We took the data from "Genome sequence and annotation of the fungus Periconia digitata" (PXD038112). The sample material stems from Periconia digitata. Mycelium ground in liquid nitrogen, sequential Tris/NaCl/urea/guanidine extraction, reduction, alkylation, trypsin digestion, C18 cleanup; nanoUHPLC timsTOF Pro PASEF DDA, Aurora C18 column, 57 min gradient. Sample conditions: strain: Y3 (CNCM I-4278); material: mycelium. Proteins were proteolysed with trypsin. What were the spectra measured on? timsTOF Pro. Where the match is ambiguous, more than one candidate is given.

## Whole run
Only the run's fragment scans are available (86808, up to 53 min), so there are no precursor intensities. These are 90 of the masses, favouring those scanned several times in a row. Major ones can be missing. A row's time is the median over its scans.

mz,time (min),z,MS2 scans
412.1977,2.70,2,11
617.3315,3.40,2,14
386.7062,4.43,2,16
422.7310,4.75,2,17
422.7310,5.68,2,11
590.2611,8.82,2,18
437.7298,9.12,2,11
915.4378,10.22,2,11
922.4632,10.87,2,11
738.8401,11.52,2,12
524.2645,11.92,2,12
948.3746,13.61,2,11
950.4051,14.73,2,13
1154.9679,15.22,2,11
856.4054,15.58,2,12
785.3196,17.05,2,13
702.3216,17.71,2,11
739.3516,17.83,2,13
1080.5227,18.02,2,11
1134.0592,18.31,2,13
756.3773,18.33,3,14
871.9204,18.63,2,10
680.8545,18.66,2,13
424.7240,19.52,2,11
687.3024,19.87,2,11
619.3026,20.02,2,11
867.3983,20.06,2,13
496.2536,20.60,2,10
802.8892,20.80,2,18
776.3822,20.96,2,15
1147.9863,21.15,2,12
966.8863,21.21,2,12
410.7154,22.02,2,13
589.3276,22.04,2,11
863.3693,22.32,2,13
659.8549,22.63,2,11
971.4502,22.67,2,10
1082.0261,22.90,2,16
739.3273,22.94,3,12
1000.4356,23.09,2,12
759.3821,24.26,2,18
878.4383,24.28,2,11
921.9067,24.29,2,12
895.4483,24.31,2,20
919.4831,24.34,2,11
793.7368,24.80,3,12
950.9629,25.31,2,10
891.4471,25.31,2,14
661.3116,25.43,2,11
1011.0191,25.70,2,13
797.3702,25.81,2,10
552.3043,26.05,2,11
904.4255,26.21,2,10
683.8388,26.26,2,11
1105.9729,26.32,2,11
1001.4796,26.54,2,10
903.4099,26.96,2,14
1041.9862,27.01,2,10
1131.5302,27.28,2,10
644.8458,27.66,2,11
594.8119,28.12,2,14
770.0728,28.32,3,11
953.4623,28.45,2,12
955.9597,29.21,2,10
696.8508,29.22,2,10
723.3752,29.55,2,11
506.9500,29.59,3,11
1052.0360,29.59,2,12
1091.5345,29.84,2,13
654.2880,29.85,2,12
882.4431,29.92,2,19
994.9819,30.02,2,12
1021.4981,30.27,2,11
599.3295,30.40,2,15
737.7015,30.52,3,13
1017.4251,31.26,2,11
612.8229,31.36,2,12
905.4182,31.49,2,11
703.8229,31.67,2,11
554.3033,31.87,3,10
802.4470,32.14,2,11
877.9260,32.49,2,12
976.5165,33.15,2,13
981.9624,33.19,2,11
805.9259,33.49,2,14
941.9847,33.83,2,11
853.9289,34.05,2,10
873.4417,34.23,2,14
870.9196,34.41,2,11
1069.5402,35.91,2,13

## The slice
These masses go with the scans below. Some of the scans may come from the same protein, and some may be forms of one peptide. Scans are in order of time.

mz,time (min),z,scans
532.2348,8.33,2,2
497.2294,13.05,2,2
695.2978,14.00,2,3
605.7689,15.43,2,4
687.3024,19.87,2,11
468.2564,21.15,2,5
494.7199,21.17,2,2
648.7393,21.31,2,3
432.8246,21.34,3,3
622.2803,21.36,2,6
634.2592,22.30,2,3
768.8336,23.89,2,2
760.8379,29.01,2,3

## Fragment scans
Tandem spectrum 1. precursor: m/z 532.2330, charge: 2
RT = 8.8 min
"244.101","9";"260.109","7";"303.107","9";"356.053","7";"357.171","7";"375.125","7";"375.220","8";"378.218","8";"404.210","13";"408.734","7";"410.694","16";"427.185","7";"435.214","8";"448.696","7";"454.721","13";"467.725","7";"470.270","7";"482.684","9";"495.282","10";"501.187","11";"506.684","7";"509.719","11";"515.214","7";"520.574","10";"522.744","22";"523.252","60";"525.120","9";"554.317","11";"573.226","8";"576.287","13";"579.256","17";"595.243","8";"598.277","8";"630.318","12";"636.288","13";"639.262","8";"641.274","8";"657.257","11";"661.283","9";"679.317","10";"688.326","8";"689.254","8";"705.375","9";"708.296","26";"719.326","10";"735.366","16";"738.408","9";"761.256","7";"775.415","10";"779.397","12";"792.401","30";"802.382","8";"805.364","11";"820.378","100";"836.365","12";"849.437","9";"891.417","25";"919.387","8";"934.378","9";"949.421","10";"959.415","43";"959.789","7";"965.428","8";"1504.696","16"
Peak assignments: 375.220: y3; 820.378: y7; 410.694: y7(2+); 949.421: y8; 689.254: b6; 688.326: y6-17
Leading candidate: NEDQMAVEK
How sure: 0.35
Not ruled out: none close
Protein: Transaldolase (PDIGIT_LOCUS14027, A0A9W4UTG1), if the peptide is right

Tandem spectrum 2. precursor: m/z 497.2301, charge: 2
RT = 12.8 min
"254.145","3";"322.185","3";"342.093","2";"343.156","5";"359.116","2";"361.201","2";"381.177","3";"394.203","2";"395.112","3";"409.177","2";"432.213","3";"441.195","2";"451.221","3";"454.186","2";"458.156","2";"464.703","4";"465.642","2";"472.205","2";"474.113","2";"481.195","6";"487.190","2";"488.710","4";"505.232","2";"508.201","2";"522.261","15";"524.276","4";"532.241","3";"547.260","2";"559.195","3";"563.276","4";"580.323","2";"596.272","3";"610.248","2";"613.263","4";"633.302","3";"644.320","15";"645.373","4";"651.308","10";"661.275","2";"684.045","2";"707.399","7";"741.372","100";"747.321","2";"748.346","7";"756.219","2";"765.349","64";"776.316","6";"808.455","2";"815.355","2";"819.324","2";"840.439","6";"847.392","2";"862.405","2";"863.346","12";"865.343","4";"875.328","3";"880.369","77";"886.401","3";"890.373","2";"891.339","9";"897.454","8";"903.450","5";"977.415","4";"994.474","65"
Peak assignments: 322.185: y2; 451.221: y3; 522.261: y4; 651.308: y5; 765.349: y6; 880.369: y7; 343.156: b3; 472.205: b4; 505.232: y4-17; 633.302: y5-18; 747.321: y6-18; 863.346: y7-17; 454.186: b4-18; 488.710: p-17(2+); 359.116: internal DNE
Leading candidate: IDNEAEFR
How sure: 0.99
Not ruled out: none close
Protein: Transaldolase (PDIGIT_LOCUS14027, A0A9W4UTG1)

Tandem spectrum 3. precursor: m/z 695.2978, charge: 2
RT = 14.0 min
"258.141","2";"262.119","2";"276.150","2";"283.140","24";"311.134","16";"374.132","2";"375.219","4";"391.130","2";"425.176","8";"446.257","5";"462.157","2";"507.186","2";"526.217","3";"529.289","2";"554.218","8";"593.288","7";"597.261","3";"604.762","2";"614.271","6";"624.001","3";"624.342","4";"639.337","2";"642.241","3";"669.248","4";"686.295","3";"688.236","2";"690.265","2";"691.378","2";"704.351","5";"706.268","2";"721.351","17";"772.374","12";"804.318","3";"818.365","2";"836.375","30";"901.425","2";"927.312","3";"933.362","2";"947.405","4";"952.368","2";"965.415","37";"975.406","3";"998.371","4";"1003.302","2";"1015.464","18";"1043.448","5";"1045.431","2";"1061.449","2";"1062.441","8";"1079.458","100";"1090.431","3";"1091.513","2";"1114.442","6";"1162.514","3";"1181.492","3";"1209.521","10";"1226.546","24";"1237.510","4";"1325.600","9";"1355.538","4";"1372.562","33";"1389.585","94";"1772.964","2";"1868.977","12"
Peak assignments: 276.150: y2; 375.219: y3; 446.257: y4; 593.288: y5; 721.351: y6; 836.375: y7; 965.415: y8; 1079.458: y9; 1226.546: y10; 311.134: b2; 425.176: b3; 554.218: b4; 669.248: b5; 1114.442: b9; 258.141: y2-18; 529.289: y5-64; 772.374: y7-64; 818.365: y7-18; 947.405: y8-18; 1015.464: y9-64; 1061.449: y9-18; 1062.441: y9-17; 1209.521: y10-17; 604.762: y10-18(2+); 927.312: b7-17; 283.140: a2; 686.295: p-18(2+); 1389.585: p
Leading candidate: YFNEDQM(ox)AVEK
How sure: 0.99
Not ruled out: none close
Protein: Transaldolase (PDIGIT_LOCUS14027, A0A9W4UTG1)

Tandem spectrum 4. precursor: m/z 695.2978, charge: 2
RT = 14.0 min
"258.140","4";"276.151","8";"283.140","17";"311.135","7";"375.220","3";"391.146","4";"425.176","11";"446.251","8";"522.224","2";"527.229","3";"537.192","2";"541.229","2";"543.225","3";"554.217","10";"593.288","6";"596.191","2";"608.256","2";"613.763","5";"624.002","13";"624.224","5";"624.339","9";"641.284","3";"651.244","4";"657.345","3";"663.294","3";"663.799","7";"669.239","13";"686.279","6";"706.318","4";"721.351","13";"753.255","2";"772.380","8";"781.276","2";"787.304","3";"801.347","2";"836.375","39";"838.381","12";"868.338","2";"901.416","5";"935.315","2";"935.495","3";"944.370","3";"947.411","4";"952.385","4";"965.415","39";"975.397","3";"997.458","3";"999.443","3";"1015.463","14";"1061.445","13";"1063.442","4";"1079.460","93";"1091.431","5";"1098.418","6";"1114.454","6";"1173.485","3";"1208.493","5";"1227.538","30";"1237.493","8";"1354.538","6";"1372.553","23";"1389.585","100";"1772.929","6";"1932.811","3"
Same precursor as scan 3 and at about the same time. The peaks in common include scan 3's y2, y3, y4, y5, y6, y7, y8 and y9.
Peak assignments: 276.151: y2; 375.220: y3; 446.251: y4; 593.288: y5; 721.351: y6; 836.375: y7; 965.415: y8; 1079.460: y9; 613.763: y10(2+); 311.135: b2; 425.176: b3; 554.217: b4; 669.239: b5; 1114.454: b9; 258.140: y2-18; 657.345: y6-64; 901.416: y8-64; 947.411: y8-18; 1015.463: y9-64; 1061.445: y9-18; 1208.493: y10-18; 537.192: b4-17; 651.244: b5-18; 283.140: a2; 663.294: p-64(2+); 686.279: p-18(2+); 1389.585: p
Leading candidate: YFNEDQM(ox)AVEK
How sure: 0.99
Not ruled out: none close
Protein: Transaldolase (PDIGIT_LOCUS14027, A0A9W4UTG1)

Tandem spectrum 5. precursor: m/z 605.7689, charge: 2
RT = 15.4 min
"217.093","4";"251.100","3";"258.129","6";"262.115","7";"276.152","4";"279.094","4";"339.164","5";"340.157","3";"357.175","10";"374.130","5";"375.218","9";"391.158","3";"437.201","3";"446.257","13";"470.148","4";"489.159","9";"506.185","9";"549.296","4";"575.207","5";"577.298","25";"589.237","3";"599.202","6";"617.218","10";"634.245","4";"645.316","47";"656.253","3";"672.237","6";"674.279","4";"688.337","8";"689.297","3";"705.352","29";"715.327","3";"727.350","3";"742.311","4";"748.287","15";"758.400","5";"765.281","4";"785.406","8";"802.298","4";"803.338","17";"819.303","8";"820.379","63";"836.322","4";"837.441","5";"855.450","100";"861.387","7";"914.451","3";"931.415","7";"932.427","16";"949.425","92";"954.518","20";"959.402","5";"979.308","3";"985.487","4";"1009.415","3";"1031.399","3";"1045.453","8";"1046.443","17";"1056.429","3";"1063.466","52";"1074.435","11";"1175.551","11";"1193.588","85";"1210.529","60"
Against scan 3, this peptide measures about 179.06 Da lighter. The peaks in common include scan 3's y2, y3 and y4.
Peak assignments: 276.152: y2; 375.218: y3; 446.257: y4; 577.298: y5; 705.352: y6; 820.379: y7; 949.425: y8; 1063.466: y9; 262.115: b2; 391.158: b3; 506.185: b4; 634.245: b5; 765.281: b6; 836.322: b7; 688.337: y6-17; 931.415: y8-18; 1045.453: y9-18; 1046.443: y9-17; 374.130: b3-17; 489.159: b4-17; 617.218: b5-17; 819.303: b7-17; 1210.529: p
Leading candidate: FNEDQMAVEK
How sure: 0.99
Not ruled out: none close
Protein: Transaldolase (PDIGIT_LOCUS14027, A0A9W4UTG1)

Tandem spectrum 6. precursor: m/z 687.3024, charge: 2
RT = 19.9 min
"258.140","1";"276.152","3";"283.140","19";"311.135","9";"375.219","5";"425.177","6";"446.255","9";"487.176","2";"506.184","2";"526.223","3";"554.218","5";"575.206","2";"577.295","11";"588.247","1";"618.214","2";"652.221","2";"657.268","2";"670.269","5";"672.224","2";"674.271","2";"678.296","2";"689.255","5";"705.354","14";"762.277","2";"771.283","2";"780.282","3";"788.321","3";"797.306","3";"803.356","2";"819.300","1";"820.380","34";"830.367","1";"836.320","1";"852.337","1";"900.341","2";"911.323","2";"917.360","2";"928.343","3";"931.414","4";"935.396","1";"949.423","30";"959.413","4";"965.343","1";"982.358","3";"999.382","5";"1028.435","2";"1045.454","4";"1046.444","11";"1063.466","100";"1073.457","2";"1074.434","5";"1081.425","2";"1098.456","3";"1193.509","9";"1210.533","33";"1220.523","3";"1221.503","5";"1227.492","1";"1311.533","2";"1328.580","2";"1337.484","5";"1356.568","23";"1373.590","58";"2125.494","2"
Against scan 3, this peptide measures about 15.99 Da lighter. The peaks in common include that scan's b2, b3, b4, y2, y3 and y4. Shifted by that mass: scan 3's b9 to 1098.456, y5 to 577.295, y6 to 705.354, y7 to 820.380, y8 to 949.423.
Peak assignments: 276.152: y2; 375.219: y3; 446.255: y4; 577.295: y5; 705.354: y6; 820.380: y7; 949.423: y8; 1063.466: y9; 1210.533: y10; 311.135: b2; 425.177: b3; 554.218: b4; 797.306: b6; 928.343: b7; 999.382: b8; 1098.456: b9; 1227.492: b10; 258.140: y2-18; 803.356: y7-17; 931.414: y8-18; 1045.454: y9-18; 1046.444: y9-17; 1193.509: y10-17; 652.221: b5-17; 780.282: b6-17; 911.323: b7-17; 982.358: b8-17; 1081.425: b9-17; 283.140: a2; 526.223: a4; 678.296: p-18(2+); 1373.590: p; 487.176: internal NEDQ; 506.184: internal FNED
Leading candidate: YFNEDQMAVEK
How sure: 0.99
Not ruled out: none close
Protein: Transaldolase (PDIGIT_LOCUS14027, A0A9W4UTG1)

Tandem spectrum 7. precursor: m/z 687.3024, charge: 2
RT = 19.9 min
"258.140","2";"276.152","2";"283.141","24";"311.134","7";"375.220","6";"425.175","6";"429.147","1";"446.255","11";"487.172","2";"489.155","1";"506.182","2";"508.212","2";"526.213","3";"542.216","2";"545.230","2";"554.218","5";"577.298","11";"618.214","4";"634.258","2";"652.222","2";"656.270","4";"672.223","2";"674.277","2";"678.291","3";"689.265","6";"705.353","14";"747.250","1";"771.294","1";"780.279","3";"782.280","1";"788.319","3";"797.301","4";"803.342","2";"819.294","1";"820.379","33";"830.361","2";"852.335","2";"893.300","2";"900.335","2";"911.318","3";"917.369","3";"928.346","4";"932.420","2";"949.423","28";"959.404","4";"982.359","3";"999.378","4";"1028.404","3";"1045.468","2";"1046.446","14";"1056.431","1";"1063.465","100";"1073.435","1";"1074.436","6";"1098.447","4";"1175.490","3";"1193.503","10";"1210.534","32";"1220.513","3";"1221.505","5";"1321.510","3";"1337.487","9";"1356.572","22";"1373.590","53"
The same precursor as scan 6 and at about the same time. The peaks in common include that scan's y3, y4, y5, y6, y7, y8, y9 and y10.
Peak assignments: 276.152: y2; 375.220: y3; 446.255: y4; 577.298: y5; 705.353: y6; 820.379: y7; 949.423: y8; 1063.465: y9; 1210.534: y10; 311.134: b2; 425.175: b3; 554.218: b4; 797.301: b6; 928.346: b7; 999.378: b8; 1098.447: b9; 258.140: y2-18; 803.342: y7-17; 1045.468: y9-18; 1046.446: y9-17; 1193.503: y10-17; 652.222: b5-17; 780.279: b6-17; 911.318: b7-17; 982.359: b8-17; 283.141: a2; 678.291: p-18(2+); 1373.590: p; 487.172: internal NEDQ; 506.182: internal FNED
Leading candidate: YFNEDQMAVEK
How sure: 0.99
Not ruled out: none close
Protein: Transaldolase (PDIGIT_LOCUS14027, A0A9W4UTG1)

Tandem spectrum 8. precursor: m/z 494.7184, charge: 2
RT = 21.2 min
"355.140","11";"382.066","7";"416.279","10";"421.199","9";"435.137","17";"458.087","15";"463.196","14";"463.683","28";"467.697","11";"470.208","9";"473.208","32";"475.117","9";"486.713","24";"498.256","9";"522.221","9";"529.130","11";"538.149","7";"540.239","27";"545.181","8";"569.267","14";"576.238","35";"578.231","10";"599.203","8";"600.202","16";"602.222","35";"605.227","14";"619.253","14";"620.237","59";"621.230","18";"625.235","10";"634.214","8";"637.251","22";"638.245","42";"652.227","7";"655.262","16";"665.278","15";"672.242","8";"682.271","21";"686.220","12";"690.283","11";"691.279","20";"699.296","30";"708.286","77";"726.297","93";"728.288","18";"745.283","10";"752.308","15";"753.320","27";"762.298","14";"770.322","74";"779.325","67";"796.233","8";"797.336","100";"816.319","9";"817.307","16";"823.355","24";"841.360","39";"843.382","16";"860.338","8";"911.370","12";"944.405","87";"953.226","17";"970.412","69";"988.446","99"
Peak assignments: 770.322: y7; 841.360: y8; 458.087: b4; 529.130: b5; 752.308: y7-18; 823.355: y8-18
Leading candidate: FAADAVTLK with an iron(III) ion in place of three protons (+52.911 Da) (unlocalised)
How sure: 0.40
Not ruled out: none close
Protein: Transaldolase (PDIGIT_LOCUS14027, A0A9W4UTG1), if the peptide is right

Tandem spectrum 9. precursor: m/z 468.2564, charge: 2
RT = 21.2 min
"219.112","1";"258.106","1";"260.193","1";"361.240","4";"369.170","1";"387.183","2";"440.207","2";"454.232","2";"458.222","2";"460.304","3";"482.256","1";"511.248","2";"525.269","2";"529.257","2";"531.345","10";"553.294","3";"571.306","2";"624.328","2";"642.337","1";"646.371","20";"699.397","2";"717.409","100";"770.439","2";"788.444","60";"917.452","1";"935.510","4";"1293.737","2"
Peak assignments: 260.193: y2; 361.240: y3; 460.304: y4; 531.345: y5; 646.371: y6; 717.409: y7; 788.444: y8; 219.112: b2; 699.397: y7-18; 770.439: y8-18; 935.510: p; 258.106: internal AAD; 387.183: internal DAVT
Leading candidate: FAADAVTLK
How sure: 0.99
Not ruled out: none close
Protein: Transaldolase (PDIGIT_LOCUS14027, A0A9W4UTG1)

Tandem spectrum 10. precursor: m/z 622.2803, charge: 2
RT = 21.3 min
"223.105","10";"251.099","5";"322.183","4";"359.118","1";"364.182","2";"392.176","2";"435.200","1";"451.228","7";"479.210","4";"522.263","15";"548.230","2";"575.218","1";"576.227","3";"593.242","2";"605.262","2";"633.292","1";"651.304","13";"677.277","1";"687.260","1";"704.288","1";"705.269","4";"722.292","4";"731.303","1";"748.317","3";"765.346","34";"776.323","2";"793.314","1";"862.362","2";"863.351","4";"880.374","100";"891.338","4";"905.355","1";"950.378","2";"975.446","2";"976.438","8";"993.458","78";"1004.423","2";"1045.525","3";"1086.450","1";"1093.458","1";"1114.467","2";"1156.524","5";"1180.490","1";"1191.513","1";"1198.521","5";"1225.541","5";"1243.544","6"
Compared with scan 2, the neutral mass is about 250.10 Da heavier. Shared peaks include scan 2's y2, y3, y4, y5, y6 and y7. Moved by the same mass: that scan's b4 to 722.292 (b6 here).
Peak assignments: 322.183: y2; 451.228: y3; 522.263: y4; 651.304: y5; 765.346: y6; 880.374: y7; 993.458: y8; 1156.524: y9; 251.099: b2; 364.182: b3; 479.210: b4; 722.292: b6; 633.292: y5-18; 748.317: y6-17; 862.362: y7-18; 863.351: y7-17; 975.446: y8-18; 976.438: y8-17; 576.227: b5-17; 704.288: b6-18; 705.269: b6-17; 905.355: b8-17; 223.105: a2; 1243.544: p; 359.118: internal DNE; 392.176: internal YID
Leading candidate: SYIDNEAEFR
How sure: 0.99
Not ruled out: none close
Protein: Transaldolase (PDIGIT_LOCUS14027, A0A9W4UTG1)

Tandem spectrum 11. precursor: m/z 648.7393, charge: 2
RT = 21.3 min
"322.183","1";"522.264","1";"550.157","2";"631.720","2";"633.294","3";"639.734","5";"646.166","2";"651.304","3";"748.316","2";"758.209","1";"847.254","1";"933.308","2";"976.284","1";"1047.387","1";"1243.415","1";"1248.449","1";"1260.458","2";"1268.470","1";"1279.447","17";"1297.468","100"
Peak assignments: 322.183: y2; 522.264: y4; 651.304: y5; 646.166: b5; 633.294: y5-18; 748.316: y6-17; 639.734: p-18(2+)
Leading candidate: SYIDNEAEFR plus an iron(III) ion in place of three protons (+52.911 Da), site not determined
How sure: 0.40
Not ruled out: none close
Protein: Transaldolase (PDIGIT_LOCUS14027, A0A9W4UTG1), if the peptide is right

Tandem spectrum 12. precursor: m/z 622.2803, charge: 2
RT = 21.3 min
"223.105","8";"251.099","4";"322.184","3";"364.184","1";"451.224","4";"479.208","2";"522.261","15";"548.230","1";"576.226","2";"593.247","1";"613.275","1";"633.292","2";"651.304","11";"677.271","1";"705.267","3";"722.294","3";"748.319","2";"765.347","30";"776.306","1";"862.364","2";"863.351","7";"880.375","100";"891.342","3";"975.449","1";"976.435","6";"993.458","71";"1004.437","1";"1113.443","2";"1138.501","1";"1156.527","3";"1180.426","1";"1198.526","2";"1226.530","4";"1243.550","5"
Same precursor as scan 10 and at about the same time. Shared peaks include scan 10's y2, y3, y4, y5, y6, y7, y8 and y9.
Peak assignments: 322.184: y2; 451.224: y3; 522.261: y4; 651.304: y5; 765.347: y6; 880.375: y7; 993.458: y8; 1156.527: y9; 251.099: b2; 364.184: b3; 479.208: b4; 593.247: b5; 722.294: b6; 633.292: y5-18; 748.319: y6-17; 862.364: y7-18; 863.351: y7-17; 975.449: y8-18; 976.435: y8-17; 1138.501: y9-18; 576.226: b5-17; 705.267: b6-17; 776.306: b7-17; 223.105: a2; 613.275: p-18(2+); 1243.550: p
Leading candidate: SYIDNEAEFR
How sure: 0.99
Not ruled out: none close
Protein: Transaldolase (PDIGIT_LOCUS14027, A0A9W4UTG1)

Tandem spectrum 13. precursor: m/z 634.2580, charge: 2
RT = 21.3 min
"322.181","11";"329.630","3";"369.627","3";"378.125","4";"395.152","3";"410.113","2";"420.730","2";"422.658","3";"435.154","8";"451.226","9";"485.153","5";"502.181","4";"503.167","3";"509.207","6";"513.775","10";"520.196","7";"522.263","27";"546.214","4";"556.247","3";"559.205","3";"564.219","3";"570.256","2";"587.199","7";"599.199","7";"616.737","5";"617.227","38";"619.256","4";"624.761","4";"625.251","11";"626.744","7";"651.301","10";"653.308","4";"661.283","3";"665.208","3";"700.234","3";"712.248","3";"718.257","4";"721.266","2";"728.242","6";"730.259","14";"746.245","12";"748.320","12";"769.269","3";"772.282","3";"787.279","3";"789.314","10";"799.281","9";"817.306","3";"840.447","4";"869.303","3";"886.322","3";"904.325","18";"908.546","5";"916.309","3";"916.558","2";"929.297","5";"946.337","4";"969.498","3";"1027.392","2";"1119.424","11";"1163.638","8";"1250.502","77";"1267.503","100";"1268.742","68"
Relative to scan 10, the neutral mass is about 23.96 Da heavier. Shared peaks include that scan's y2, y3, y4 and y5. Moved by the same mass: that scan's b4 to 503.167, b6 to 746.245, y7 to 904.325.
Peak assignments: 322.181: y2; 451.226: y3; 522.263: y4; 651.301: y5; 904.325: y7; 509.207: y8(2+); 503.167: b4; 746.245: b6; 946.337: b8; 748.320: y6-17; 886.322: y7-18; 485.153: b4-18; 599.199: b5-18; 728.242: b6-18; 799.281: b7-18; 929.297: b8-17; 718.257: a6; 625.251: p-18(2+); 1267.503: p
Leading candidate: SYIDNEAEFR, carrying an aluminium ion in place of three protons (+23.958 Da) at an undetermined site
How sure: 0.90
Not ruled out: none close
Protein: Transaldolase (PDIGIT_LOCUS14027, A0A9W4UTG1)

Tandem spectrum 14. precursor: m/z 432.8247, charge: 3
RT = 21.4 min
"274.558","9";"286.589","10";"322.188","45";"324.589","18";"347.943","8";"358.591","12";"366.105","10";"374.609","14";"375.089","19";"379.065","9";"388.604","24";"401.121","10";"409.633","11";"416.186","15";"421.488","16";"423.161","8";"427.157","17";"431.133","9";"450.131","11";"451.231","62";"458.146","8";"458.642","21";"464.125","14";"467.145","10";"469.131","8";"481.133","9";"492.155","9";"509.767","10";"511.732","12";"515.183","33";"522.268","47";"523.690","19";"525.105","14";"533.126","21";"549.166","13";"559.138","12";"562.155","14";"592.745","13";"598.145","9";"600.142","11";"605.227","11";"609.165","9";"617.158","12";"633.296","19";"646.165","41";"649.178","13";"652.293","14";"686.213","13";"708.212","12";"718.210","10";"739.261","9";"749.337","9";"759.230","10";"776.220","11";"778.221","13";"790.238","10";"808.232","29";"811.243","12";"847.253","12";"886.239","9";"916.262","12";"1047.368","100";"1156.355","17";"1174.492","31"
Compared with scan 10, the neutral mass is about 52.91 Da heavier. Shared peaks include scan 10's y2, y3 and y4.
Peak assignments: 322.188: y2; 451.231: y3; 522.268: y4; 467.145: y7(2+); 523.690: y8(2+); 605.227: y9(2+); 646.165: b5; 633.296: y5-18; 916.262: y7-17; 458.146: y7-18(2+); 458.642: y7-17(2+); 515.183: y8-17(2+); 427.157: p-17(3+); 559.138: internal YID(fe)N
Leading candidate: SYIDNEAEFR with an iron(III) ion in place of three protons (+52.911 Da); the site is not settled
How sure: 0.90
Not ruled out: none close
Protein: Transaldolase (PDIGIT_LOCUS14027, A0A9W4UTG1)

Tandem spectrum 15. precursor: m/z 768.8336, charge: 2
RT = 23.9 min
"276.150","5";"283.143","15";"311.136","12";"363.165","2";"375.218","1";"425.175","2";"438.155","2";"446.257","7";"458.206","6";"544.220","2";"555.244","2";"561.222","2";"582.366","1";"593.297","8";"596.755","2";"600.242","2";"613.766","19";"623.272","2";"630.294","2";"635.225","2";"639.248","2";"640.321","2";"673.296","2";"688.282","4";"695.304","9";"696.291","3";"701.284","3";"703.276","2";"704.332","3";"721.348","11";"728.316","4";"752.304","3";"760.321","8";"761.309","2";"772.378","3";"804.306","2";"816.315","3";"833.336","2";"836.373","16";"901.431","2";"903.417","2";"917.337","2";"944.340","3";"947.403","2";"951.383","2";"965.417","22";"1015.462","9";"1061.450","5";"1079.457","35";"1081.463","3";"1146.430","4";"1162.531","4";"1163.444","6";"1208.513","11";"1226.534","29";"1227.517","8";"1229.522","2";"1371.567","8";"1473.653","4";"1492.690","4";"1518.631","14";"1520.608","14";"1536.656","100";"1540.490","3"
Relative to scan 3, this peptide measures about 147.07 Da heavier. The peaks in common include that scan's y3, y4, y5, y6, y7, y8, y9 and y10. Shifted by that mass: scan 3's b2 to 458.206 (b3 here), b4 to 701.284 (b5 here), b5 to 816.315 (b6 here).
Peak assignments: 276.150: y2; 375.218: y3; 446.257: y4; 593.297: y5; 721.348: y6; 836.373: y7; 965.417: y8; 1079.457: y9; 1226.534: y10; 613.766: y10(2+); 695.304: y11(2+); 311.136: b2; 458.206: b3; 701.284: b5; 816.315: b6; 704.332: y6-17; 772.378: y7-64; 947.403: y8-18; 1015.462: y9-64; 1061.450: y9-18; 1162.531: y10-64; 1208.513: y10-18; 1371.567: y11-18; 283.143: a2; 673.296: a5; 760.321: p-17(2+); 1536.656: p; 425.175: internal YFN
Leading candidate: FYFNEDQM(ox)AVEK
How sure: 0.99
Not ruled out: none close
Protein: Transaldolase (PDIGIT_LOCUS14027, A0A9W4UTG1)

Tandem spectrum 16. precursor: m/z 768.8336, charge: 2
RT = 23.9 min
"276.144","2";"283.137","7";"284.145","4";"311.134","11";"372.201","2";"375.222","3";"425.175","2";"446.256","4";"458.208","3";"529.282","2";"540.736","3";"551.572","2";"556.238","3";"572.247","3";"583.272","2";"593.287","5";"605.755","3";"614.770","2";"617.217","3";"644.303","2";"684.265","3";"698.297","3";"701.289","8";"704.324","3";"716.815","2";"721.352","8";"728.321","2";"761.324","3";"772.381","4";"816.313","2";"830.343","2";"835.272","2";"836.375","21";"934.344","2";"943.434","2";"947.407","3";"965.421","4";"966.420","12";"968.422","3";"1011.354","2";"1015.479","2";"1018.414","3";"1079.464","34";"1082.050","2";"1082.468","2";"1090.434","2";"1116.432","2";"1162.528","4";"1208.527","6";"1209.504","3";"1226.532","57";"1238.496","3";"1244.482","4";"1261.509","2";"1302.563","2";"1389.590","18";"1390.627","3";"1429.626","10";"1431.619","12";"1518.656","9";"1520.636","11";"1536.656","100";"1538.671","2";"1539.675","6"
Same precursor as scan 15 and at about the same time. The peaks in common include scan 15's y3, y4, y5, y6, y7, y8, y9 and y10.
Peak assignments: 375.222: y3; 446.256: y4; 593.287: y5; 721.352: y6; 836.375: y7; 965.421: y8; 1079.464: y9; 1226.532: y10; 1389.590: y11; 311.134: b2; 458.208: b3; 572.247: b4; 701.289: b5; 816.313: b6; 1261.509: b10; 704.324: y6-17; 772.381: y7-64; 947.407: y8-18; 1162.528: y10-64; 1208.527: y10-18; 1209.504: y10-17; 684.265: b5-17; 1244.482: b10-17; 283.137: a2; 1536.656: p
Leading candidate: FYFNEDQM(ox)AVEK
How sure: 0.99
Not ruled out: none close
Protein: Transaldolase (PDIGIT_LOCUS14027, A0A9W4UTG1)

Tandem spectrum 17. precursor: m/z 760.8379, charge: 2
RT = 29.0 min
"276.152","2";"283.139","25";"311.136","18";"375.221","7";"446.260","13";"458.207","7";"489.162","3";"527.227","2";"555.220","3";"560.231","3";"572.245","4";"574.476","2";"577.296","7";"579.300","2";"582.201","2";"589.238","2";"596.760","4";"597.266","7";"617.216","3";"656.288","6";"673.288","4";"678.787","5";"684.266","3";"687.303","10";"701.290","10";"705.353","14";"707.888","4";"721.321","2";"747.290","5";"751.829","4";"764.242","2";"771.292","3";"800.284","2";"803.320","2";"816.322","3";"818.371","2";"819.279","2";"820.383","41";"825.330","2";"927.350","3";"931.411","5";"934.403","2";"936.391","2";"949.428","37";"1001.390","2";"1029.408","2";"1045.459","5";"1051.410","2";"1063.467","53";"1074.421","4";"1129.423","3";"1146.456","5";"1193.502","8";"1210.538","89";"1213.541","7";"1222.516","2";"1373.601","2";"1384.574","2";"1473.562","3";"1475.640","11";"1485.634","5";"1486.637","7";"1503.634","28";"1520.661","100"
Relative to scan 15, this peptide measures about 15.99 Da lighter. The peaks in common include scan 15's b2, b3, b5, b6, y2, y3 and y4. Moved by the same mass: that scan's y5 to 577.296, y6 to 705.353, y7 to 820.383, y8 to 949.428, y9 to 1063.467.
Peak assignments: 276.152: y2; 375.221: y3; 446.260: y4; 577.296: y5; 705.353: y6; 820.383: y7; 949.428: y8; 1063.467: y9; 1210.538: y10; 1373.601: y11; 687.303: y11(2+); 311.136: b2; 458.207: b3; 572.245: b4; 701.290: b5; 816.322: b6; 1146.456: b9; 931.411: y8-18; 1045.459: y9-18; 1193.502: y10-17; 596.760: y10-18(2+); 597.266: y10-17(2+); 678.787: y11-17(2+); 555.220: b4-17; 684.266: b5-17; 927.350: b7-17; 1129.423: b9-17; 283.139: a2; 751.829: p-18(2+); 1520.661: p
Leading candidate: FYFNEDQMAVEK
How sure: 0.99
Not ruled out: none close
Protein: Transaldolase (PDIGIT_LOCUS14027, A0A9W4UTG1)

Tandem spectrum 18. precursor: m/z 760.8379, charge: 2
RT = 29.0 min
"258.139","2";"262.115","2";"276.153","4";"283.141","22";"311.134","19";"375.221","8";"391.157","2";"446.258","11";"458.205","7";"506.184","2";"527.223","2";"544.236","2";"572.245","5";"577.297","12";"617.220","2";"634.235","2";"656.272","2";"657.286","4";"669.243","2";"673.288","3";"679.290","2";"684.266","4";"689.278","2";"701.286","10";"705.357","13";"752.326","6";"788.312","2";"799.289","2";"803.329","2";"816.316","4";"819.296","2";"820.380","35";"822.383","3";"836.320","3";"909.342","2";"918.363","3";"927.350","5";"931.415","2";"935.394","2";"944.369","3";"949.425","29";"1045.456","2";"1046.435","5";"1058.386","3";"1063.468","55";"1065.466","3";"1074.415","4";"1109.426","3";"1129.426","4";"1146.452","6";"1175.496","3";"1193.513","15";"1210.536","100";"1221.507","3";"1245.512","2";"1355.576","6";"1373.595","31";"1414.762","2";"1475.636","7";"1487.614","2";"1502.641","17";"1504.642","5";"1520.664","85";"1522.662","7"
The same precursor as scan 17 and at about the same time. Shared peaks include scan 17's y4, y5, y6, y7, y8, y9, y10 and y11.
Peak assignments: 276.153: y2; 375.221: y3; 446.258: y4; 577.297: y5; 705.357: y6; 820.380: y7; 949.425: y8; 1063.468: y9; 1210.536: y10; 1373.595: y11; 311.134: b2; 458.205: b3; 572.245: b4; 701.286: b5; 816.316: b6; 944.369: b7; 1146.452: b9; 1245.512: b10; 258.139: y2-18; 931.415: y8-18; 1045.456: y9-18; 1046.435: y9-17; 1193.513: y10-17; 1355.576: y11-18; 684.266: b5-17; 799.289: b6-17; 927.350: b7-17; 1058.386: b8-17; 1129.426: b9-17; 283.141: a2; 752.326: p-17(2+); 1520.664: p; 262.115: internal FN; 391.157: internal FNE; 506.184: internal FNED
Leading candidate: FYFNEDQMAVEK
How sure: 0.99
Not ruled out: none close
Protein: Transaldolase (PDIGIT_LOCUS14027, A0A9W4UTG1)

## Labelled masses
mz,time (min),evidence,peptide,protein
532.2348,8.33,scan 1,NEDQMAVEK (only a guess),"Transaldolase (A0A9W4UTG1), if the peptide is right"
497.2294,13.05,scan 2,IDNEAEFR,Transaldolase (A0A9W4UTG1)
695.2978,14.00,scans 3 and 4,YFNEDQM(ox)AVEK,Transaldolase (A0A9W4UTG1)
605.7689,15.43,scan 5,FNEDQMAVEK,Transaldolase (A0A9W4UTG1)
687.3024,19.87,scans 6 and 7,YFNEDQMAVEK,Transaldolase (A0A9W4UTG1)
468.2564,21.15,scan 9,FAADAVTLK,Transaldolase (A0A9W4UTG1)
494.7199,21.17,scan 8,FAADAVTLK + an iron(III) ion in place of three protons (+52.911 Da) (site open) (only a guess),"Transaldolase (A0A9W4UTG1), if the peptide is right"
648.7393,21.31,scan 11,"SYIDNEAEFR plus an iron(III) ion in place of three protons (+52.911 Da), site not determined (only a guess)","Transaldolase (A0A9W4UTG1), if the peptide is right"
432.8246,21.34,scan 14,SYIDNEAEFR + an iron(III) ion in place of three protons (+52.911 Da) (site open),Transaldolase (A0A9W4UTG1)
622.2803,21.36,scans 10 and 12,SYIDNEAEFR,Transaldolase (A0A9W4UTG1)
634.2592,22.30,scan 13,SYIDNEAEFR with an aluminium ion in place of three protons (+23.958 Da) (unlocalised),Transaldolase (A0A9W4UTG1)
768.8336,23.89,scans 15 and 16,FYFNEDQM(ox)AVEK,Transaldolase (A0A9W4UTG1)
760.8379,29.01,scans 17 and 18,FYFNEDQMAVEK,Transaldolase (A0A9W4UTG1)

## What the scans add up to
- Scans 2, 3, 4, 5, 6, 7, 9, 10, 12, 13, 14, 15, 16, 17 and 18: 6 peptides of Transaldolase (PDIGIT_LOCUS14027, A0A9W4UTG1). These scans cover residues 278-299 and 307-315 of its 324 residues. Scans 1, 8 and 11 may belong here too.